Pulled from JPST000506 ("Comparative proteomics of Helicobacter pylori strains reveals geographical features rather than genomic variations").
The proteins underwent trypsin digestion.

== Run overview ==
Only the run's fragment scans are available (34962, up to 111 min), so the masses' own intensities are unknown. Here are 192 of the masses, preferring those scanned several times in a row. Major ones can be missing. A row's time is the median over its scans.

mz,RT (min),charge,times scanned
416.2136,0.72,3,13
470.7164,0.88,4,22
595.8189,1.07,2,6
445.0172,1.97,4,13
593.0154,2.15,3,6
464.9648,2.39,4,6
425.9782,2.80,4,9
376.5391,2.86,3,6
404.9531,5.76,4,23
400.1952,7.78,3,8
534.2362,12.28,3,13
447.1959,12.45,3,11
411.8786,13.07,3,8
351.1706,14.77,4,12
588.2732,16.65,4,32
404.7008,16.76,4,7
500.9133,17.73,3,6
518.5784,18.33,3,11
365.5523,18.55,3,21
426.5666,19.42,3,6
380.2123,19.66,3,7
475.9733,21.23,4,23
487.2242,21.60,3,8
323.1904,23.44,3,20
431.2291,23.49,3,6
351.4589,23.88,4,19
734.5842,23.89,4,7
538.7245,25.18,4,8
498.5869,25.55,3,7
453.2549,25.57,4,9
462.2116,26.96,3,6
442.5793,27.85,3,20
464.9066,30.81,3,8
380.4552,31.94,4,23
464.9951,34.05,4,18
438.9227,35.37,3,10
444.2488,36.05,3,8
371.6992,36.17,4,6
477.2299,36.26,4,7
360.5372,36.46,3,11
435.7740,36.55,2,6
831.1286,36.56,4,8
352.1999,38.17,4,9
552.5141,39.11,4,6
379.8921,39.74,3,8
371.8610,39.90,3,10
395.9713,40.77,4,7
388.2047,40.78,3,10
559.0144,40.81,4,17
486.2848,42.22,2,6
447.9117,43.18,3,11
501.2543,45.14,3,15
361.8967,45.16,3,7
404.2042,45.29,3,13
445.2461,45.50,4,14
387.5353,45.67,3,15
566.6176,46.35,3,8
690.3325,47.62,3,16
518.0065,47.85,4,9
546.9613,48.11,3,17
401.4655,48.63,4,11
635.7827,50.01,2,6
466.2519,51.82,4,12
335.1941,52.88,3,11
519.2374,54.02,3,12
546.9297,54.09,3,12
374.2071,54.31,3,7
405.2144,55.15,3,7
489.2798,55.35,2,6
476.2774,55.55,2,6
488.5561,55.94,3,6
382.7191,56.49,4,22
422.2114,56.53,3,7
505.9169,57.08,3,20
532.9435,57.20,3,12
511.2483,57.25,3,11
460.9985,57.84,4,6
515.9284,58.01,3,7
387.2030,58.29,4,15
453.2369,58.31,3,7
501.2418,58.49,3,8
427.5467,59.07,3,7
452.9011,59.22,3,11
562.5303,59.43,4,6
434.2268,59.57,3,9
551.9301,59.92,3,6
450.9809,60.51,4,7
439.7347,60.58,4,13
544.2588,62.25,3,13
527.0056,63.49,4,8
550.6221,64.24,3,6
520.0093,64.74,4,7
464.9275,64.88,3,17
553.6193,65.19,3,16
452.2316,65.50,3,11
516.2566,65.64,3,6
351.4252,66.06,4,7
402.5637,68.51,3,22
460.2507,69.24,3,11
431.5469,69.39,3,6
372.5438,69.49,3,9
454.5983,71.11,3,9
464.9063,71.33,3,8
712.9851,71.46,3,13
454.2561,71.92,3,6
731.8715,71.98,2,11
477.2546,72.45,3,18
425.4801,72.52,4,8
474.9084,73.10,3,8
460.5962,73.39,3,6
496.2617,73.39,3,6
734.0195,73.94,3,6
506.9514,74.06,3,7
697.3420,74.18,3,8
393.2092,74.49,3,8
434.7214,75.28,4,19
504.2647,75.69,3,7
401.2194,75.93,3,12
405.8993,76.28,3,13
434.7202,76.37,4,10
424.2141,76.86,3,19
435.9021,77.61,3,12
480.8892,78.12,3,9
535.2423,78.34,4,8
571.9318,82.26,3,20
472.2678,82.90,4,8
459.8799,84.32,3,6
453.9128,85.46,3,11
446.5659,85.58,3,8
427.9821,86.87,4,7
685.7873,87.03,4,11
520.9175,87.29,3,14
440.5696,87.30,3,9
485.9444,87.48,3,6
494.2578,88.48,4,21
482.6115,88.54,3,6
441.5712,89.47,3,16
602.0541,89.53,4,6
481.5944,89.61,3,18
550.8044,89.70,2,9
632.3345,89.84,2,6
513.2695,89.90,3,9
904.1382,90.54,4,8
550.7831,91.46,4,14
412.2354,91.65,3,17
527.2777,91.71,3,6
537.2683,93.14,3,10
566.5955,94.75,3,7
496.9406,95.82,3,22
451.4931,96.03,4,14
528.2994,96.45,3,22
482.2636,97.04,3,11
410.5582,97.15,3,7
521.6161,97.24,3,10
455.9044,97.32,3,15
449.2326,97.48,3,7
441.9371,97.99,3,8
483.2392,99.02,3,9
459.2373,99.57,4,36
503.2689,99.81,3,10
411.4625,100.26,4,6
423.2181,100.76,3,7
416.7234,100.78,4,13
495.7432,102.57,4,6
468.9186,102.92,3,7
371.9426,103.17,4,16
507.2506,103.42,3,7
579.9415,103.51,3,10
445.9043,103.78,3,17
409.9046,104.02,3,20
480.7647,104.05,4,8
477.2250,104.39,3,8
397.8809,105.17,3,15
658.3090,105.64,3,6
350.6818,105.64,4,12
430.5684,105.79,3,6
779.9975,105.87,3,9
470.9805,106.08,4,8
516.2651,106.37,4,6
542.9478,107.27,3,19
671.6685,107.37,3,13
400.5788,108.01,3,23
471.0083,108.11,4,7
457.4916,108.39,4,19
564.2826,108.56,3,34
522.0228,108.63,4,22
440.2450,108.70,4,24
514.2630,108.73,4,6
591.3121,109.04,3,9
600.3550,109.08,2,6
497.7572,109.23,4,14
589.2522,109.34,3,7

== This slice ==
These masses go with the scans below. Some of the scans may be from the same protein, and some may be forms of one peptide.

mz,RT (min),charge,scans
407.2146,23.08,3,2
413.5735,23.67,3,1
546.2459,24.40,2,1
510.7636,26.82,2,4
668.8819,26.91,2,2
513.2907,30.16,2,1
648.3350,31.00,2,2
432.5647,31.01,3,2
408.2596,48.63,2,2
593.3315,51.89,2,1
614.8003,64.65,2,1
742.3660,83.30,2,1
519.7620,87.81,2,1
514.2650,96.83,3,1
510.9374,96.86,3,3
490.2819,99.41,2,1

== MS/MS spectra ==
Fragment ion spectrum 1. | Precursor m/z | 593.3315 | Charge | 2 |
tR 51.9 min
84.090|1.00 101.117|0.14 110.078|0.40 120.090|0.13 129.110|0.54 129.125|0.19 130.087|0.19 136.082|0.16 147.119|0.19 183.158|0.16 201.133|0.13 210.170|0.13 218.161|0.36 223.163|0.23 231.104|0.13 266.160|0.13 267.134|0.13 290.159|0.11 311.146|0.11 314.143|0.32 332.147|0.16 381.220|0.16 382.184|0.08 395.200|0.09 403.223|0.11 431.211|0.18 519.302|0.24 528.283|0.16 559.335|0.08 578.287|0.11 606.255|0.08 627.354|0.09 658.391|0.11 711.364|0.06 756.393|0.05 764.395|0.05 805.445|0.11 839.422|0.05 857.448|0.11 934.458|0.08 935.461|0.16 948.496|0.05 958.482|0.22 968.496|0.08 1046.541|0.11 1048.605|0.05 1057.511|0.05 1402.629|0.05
Sequence: KVTTEVFYAK
Match confidence: almost certain
Source protein: 6-phosphogluconolactonase (pgl, A0AAW8XDM7)
Fragment matches: 381.220 is y3; 528.283 is y4; 627.354 is y5; 756.393 is y6; 857.448 is y7; 958.482 is y8; 805.445 is b7; 403.223 is b7^2; 968.496 is b8; 130.087 is y1-17; 839.422 is y7-18

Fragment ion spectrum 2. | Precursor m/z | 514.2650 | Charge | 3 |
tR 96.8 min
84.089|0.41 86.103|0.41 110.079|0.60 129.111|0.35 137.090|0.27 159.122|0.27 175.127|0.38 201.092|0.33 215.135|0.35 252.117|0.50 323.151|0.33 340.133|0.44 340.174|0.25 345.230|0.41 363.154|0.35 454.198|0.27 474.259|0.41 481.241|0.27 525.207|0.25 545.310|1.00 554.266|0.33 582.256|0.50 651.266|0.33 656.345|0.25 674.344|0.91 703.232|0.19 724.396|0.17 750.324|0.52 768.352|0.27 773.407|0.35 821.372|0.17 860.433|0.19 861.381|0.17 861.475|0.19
Sequence: MAHNAGVSVEAELGR
Match confidence: almost certain
Source protein: Fructose-bisphosphate aldolase (fba, P56109)
Fragment matches: 345.230 is y3; 474.259 is y4; 545.310 is y5; 674.344 is y6; 773.407 is y7; 860.433 is y8; 582.256 is b6; 768.352 is b8; 656.345 is y6-18; 750.324 is b8-18

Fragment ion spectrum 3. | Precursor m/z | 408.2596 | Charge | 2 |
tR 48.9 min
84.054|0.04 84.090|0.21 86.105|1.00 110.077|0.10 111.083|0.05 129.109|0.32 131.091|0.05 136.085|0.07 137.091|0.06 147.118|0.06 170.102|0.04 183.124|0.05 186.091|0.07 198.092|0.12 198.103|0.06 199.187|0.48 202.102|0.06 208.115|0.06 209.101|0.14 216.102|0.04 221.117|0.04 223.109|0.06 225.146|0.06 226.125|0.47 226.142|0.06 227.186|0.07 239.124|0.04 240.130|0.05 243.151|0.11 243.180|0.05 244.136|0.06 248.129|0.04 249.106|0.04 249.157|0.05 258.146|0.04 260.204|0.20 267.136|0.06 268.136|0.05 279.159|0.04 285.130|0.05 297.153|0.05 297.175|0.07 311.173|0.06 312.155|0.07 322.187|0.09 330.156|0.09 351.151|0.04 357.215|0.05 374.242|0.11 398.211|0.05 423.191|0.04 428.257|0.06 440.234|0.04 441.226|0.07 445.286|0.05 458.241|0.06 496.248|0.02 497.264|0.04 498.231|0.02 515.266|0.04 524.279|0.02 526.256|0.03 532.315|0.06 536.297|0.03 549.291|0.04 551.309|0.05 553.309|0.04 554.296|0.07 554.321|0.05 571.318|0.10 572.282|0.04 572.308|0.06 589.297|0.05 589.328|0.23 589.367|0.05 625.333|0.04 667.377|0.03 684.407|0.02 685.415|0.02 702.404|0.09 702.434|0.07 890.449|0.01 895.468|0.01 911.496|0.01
Sequence: LLGSANKI
Match confidence: highly likely
Source protein: Fructose-bisphosphate aldolase (fba, P56109)
Fragment matches: 374.242 is y3; 532.315 is y5; 589.328 is y6; 702.404 is y7; 684.407 is b7; 357.215 is y3-17; 428.257 is y4-17; 258.146 is y5-17^2; 571.318 is y6-18; 572.308 is y6-17; 667.377 is b7-17

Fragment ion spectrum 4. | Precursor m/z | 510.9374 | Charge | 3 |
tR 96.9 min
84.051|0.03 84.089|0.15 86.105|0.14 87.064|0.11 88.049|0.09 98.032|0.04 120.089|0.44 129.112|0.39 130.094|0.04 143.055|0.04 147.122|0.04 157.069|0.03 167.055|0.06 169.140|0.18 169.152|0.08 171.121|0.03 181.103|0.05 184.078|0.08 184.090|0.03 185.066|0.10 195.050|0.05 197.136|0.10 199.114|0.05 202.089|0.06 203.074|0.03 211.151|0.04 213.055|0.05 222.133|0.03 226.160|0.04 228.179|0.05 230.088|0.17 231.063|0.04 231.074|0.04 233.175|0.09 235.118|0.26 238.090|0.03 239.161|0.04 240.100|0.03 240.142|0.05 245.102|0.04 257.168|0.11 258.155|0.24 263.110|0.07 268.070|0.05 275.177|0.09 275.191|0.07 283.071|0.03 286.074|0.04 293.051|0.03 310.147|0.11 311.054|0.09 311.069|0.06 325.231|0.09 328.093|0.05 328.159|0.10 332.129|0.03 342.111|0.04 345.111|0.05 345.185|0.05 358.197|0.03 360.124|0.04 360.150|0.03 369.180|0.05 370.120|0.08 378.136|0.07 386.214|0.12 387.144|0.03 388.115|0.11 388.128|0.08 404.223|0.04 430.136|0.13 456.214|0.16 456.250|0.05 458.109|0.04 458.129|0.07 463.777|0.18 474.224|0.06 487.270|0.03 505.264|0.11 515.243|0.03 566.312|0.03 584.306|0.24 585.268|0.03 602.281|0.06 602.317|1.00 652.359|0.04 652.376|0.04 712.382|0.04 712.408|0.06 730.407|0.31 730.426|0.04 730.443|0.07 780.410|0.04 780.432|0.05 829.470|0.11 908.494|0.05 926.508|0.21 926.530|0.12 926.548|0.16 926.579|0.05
Sequence: NDDFLPVKPTEQK
Match confidence: almost certain
Source protein: Cell division protein FtsA (ftsA, A0AAE7TR08)
Fragment matches: 275.177 is y2; 505.264 is y4; 602.317 is y5; 730.407 is y6; 829.470 is y7; 926.530 is y8; 463.777 is y8^2; 584.306 is y5-18; 712.408 is y6-18; 213.055 is b2-17; 456.214 is int. PTEQ; 456.250 is int. KPTE

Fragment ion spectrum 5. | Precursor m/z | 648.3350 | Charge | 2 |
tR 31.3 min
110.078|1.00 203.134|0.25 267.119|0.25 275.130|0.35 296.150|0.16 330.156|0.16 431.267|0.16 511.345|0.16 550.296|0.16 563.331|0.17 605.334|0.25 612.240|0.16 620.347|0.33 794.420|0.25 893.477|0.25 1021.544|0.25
Sequence: HHQVSIAFSGGR
Match confidence: highly likely
Source protein: 6-phosphogluconolactonase (pgl, A0AAW8XDM7)
Fragment matches: 794.420 is y8; 893.477 is y9; 1021.544 is y10; 275.130 is b2

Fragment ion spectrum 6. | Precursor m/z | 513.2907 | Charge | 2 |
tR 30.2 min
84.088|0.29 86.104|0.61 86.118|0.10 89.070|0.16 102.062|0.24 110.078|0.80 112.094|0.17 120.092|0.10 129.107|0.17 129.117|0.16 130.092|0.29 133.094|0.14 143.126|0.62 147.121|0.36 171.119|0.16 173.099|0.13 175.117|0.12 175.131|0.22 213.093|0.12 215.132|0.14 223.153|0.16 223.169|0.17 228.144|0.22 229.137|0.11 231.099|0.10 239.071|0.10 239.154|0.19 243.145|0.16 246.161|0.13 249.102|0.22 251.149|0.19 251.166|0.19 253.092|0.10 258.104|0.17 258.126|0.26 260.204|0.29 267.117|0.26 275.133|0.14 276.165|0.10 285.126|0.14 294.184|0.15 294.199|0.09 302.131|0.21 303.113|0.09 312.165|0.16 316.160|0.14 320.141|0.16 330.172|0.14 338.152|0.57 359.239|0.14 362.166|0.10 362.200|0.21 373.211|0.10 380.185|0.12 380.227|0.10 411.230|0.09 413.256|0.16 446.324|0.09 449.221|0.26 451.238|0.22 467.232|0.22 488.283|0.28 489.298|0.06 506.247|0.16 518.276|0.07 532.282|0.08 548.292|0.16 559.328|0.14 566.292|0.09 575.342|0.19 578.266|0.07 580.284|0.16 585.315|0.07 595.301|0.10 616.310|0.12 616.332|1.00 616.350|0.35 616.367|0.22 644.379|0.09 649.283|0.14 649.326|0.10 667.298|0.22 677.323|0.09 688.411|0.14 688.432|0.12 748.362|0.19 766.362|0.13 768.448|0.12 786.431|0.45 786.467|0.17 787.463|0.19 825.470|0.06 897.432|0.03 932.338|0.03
Sequence: AEHIESVIK
Match confidence: more likely than not
Source protein: Thymidylate kinase (tmk, A0A6F8ESA3), if the peptide is right
Fragment matches: 575.342 is y5; 688.432 is y6; 825.470 is y7; 413.256 is y7^2; 338.152 is b3; 451.238 is b4; 580.284 is b5; 667.298 is b6; 766.362 is b7; 320.141 is b3-18; 649.283 is b6-18; 748.362 is b7-18

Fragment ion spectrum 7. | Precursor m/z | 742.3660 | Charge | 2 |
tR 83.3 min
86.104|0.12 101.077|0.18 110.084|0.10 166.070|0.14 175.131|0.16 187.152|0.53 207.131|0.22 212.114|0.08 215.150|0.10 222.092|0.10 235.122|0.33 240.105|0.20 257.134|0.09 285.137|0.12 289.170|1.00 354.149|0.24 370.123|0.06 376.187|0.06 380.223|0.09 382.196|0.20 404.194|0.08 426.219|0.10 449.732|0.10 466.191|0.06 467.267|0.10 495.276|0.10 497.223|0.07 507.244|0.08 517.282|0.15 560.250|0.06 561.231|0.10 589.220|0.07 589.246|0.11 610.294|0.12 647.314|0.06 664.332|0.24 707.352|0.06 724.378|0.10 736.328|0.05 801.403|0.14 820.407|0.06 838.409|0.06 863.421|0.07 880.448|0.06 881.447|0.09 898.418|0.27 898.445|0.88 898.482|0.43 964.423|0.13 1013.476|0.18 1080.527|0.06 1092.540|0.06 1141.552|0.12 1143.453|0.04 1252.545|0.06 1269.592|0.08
Sequence: TIQQDPHFLDNR
Match confidence: almost certain
Source protein: Acetyl-coenzyme A carboxylase carboxyl transferase subunit alpha (accA, O25283)
Fragment matches: 404.194 is y3; 517.282 is y4; 664.332 is y5; 801.403 is y6; 898.445 is y7; 449.732 is y7^2; 1013.476 is y8; 507.244 is y8^2; 1141.552 is y9; 1269.592 is y10; 820.407 is b7; 1080.527 is b9; 647.314 is y5-17; 880.448 is y7-18; 376.187 is int. FLD; 495.276 is int. PHFL

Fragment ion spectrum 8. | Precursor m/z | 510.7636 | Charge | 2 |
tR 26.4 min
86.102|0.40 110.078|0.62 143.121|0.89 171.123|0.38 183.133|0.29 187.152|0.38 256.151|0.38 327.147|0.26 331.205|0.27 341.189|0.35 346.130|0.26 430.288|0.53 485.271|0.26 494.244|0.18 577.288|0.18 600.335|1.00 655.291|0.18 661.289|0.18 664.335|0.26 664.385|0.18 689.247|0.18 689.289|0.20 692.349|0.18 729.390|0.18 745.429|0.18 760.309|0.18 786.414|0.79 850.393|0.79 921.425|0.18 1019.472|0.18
Sequence: GLGESM[+15.9949]VVGR
Match confidence: highly likely
Source protein: Aminodeoxychorismate/anthranilate synthase component II (B0X64_03995, A0A2A6WNI2)
Fragment matches: 331.205 is y3; 664.335 is y6; 850.393 is y8; 729.390 is y7-64; 786.414 is y8-64

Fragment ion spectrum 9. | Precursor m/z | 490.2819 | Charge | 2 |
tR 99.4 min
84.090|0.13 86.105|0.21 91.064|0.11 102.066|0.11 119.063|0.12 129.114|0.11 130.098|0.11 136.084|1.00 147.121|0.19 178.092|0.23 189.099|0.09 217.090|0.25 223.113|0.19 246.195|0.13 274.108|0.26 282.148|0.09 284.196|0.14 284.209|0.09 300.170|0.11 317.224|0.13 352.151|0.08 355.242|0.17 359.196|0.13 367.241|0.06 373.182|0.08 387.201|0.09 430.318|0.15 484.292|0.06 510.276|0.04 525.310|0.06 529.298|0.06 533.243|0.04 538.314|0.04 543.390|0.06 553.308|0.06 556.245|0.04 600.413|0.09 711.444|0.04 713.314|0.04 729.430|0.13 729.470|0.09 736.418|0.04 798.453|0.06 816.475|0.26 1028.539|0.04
Sequence: YSEGILAVK
Match confidence: highly likely
Source protein: Transporter (AA973_04285, A0A1A9HB77)
Fragment matches: 317.224 is y3; 543.390 is y5; 600.413 is y6; 816.475 is y8; 711.444 is y7-18; 352.151 is a3

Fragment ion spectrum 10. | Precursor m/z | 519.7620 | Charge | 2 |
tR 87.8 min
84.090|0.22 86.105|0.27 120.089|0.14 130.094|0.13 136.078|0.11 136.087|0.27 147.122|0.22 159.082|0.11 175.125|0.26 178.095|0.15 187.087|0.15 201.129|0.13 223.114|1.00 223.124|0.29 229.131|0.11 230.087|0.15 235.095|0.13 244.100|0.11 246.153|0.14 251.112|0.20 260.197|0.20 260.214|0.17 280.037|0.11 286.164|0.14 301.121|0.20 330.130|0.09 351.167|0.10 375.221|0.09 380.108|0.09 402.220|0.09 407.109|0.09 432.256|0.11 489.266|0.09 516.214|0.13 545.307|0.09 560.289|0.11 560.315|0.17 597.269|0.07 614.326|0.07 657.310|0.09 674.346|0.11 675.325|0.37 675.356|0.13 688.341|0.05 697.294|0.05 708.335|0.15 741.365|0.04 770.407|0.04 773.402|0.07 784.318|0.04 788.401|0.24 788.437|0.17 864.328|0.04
Sequence: SYLDAGGDLK
Match confidence: almost certain
Source protein: Fructose-bisphosphate aldolase (fba, P56109)
Fragment matches: 260.197 is y2; 375.221 is y3; 489.266 is y5; 560.289 is y6; 675.325 is y7; 788.401 is y8; 657.310 is y7-18; 770.407 is y8-18; 136.078 is immonium Y

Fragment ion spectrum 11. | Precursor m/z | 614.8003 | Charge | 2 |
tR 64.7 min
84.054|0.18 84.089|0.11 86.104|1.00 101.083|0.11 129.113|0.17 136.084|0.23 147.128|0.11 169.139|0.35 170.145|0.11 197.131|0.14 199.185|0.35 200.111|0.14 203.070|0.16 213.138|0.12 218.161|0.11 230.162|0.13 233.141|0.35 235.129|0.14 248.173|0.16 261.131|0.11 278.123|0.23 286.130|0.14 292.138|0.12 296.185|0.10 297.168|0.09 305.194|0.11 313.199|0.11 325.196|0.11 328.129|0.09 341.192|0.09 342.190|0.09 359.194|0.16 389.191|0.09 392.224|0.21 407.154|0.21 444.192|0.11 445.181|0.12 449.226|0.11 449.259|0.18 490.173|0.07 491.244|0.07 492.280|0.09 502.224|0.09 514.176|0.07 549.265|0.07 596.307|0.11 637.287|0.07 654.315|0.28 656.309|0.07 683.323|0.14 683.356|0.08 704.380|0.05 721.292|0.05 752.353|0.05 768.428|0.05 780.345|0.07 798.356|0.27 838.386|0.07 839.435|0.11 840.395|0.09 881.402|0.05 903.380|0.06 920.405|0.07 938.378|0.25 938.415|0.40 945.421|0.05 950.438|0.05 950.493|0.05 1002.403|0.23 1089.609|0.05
Sequence: IIGM[+15.9949]DSFGSSAK
Match confidence: highly likely
Source protein: Transketolase (tkt, A0ABD7CB53)
Fragment matches: 449.226 is y5; 683.323 is y7; 798.356 is y8; 1002.403 is y10; 780.345 is b7; 752.353 is a7

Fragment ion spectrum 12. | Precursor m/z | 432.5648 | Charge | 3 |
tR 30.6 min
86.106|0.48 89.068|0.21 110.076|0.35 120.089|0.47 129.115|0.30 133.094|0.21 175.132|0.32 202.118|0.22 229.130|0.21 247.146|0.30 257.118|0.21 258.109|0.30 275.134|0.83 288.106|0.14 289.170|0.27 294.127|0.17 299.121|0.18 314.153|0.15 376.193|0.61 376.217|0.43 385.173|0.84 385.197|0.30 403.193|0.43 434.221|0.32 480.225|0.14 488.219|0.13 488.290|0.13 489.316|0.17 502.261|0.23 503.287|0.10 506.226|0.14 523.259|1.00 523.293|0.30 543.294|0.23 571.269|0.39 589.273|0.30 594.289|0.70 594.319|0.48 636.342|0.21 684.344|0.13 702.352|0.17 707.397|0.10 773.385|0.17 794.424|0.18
Sequence: HHQVSIAFSGGR
Match confidence: highly likely
Source protein: 6-phosphogluconolactonase (pgl, A0AAW8XDM7)
Fragment matches: 376.193 is y4; 523.259 is y5; 594.289 is y6; 707.397 is y7; 794.424 is y8; 502.261 is b4; 589.273 is b5; 506.226 is y5-17; 257.118 is b2-18; 385.173 is b3-18; 571.269 is b5-18; 129.115 is immonium R

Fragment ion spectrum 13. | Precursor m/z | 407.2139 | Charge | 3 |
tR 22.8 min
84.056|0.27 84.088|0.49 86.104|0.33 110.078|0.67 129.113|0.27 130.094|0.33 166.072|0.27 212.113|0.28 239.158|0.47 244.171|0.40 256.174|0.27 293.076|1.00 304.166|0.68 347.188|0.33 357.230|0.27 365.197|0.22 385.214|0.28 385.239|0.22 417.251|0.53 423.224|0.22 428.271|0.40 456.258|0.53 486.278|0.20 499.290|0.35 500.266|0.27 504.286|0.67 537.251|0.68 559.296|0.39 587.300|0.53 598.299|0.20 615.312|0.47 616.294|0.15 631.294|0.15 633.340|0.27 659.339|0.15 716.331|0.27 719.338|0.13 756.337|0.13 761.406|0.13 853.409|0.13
Sequence: VREAMESIER
Match confidence: almost certain
Source protein: Protein-L-isoaspartate O-methyltransferase (pcm, P56133)
Fragment matches: 304.166 is y2; 417.251 is y3; 504.286 is y4; 256.174 is b2; 385.214 is b3; 456.258 is b4; 587.300 is b5; 716.331 is b6; 615.312 is y5-18; 616.294 is y5-17; 357.230 is a3; 129.113 is immonium R

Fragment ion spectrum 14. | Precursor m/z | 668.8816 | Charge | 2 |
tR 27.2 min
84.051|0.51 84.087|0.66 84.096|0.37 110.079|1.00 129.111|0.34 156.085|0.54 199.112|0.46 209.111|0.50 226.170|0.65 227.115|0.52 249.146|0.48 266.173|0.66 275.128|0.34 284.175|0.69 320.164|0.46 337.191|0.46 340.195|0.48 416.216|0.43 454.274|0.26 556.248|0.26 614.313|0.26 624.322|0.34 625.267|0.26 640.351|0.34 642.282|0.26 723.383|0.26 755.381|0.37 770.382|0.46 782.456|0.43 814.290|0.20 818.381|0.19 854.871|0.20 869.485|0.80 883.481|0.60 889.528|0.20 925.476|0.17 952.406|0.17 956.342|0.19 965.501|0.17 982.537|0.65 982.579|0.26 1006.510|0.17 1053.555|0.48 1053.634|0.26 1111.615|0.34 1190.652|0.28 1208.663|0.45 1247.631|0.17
Sequence: KPELSSQLVAHK
Match confidence: almost certain
Source protein: Secreted protein involved in flagellar motility (BCM300_01130, A0A238GW57)
Fragment matches: 284.175 is y2; 454.274 is y4; 782.456 is y7; 869.485 is y8; 982.579 is y9; 1111.615 is y10; 1208.663 is y11; 883.481 is b8; 1190.652 is b11; 337.191 is b3-18; 416.216 is int. LSSQ

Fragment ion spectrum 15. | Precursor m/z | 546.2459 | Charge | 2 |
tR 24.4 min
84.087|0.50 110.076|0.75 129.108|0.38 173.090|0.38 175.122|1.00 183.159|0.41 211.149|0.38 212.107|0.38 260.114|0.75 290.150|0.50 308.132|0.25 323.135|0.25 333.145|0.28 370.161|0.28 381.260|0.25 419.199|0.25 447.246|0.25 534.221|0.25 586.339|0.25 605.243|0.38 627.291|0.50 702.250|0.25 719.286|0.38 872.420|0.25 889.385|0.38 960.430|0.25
Sequence: MAGLNADEDR
Match confidence: almost certain
Source protein: Cell division protein FtsA (ftsA, A0AAE7TR08)
Fragment matches: 175.122 is y1; 290.150 is y2; 534.221 is y4; 605.243 is y5; 719.286 is y6; 889.385 is y8; 960.430 is y9; 702.250 is y6-17

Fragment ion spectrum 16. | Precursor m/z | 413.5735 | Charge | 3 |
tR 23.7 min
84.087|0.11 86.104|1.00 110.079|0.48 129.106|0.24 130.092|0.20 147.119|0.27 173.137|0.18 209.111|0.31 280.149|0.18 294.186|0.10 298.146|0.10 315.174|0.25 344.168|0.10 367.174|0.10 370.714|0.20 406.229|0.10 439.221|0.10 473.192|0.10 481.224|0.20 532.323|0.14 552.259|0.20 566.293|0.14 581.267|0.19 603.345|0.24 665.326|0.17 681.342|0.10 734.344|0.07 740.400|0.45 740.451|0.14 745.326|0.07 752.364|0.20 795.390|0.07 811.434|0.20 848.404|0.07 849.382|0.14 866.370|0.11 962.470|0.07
Sequence: INSLAHASNAIK
Match confidence: highly likely
Source protein: Cell division protein FtsA (ftsA, A0AAE7TR08)
Fragment matches: 603.345 is y6; 740.400 is y7; 811.434 is y8; 406.229 is y8^2; 962.470 is b10-17

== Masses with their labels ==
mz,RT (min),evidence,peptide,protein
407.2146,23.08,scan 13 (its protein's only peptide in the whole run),VREAMESIER,pcm (rests on one peptide)
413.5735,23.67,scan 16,INSLAHASNAIK,ftsA
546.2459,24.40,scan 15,MAGLNADEDR,ftsA
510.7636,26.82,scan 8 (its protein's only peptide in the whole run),GLGESM[+15.9949]VVGR,Aminodeoxychorismate/anthranilate synthase component II (A0A2A6WNI2) (rests on one peptide)
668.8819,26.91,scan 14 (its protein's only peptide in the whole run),KPELSSQLVAHK,Secreted protein involved in flagellar motility (A0A238GW57) (rests on one peptide)
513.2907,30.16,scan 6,AEHIESVIK (uncertain),"tmk, if the peptide is right"
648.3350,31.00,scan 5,HHQVSIAFSGGR,pgl
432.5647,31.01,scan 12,HHQVSIAFSGGR,pgl
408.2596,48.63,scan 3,LLGSANKI,fba
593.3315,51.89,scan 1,KVTTEVFYAK,pgl
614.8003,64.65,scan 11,IIGM[+15.9949]DSFGSSAK,tkt
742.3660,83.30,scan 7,TIQQDPHFLDNR,accA
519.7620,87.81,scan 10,SYLDAGGDLK,fba
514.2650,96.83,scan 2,MAHNAGVSVEAELGR,fba
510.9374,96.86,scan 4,NDDFLPVKPTEQK,ftsA
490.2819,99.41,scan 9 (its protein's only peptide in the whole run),YSEGILAVK,Transporter (A0A1A9HB77) (rests on one peptide)

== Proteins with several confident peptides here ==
- Scans 1, 5 and 12: 2 peptides of 6-phosphogluconolactonase (pgl, A0AAW8XDM7). These scans cover residues 33-44 and 217-226 of its 227 residues.
- Scans 2, 3 and 10: 3 peptides of Fructose-bisphosphate aldolase (fba, P56109). These scans cover residues 123-137, 222-231 and 300-307 of its 307 residues.
- Scans 4, 15 and 16: 3 peptides of Cell division protein FtsA (ftsA, A0AAE7TR08). These scans cover residues 57-68, 77-86 and 472-484 of its 498 residues.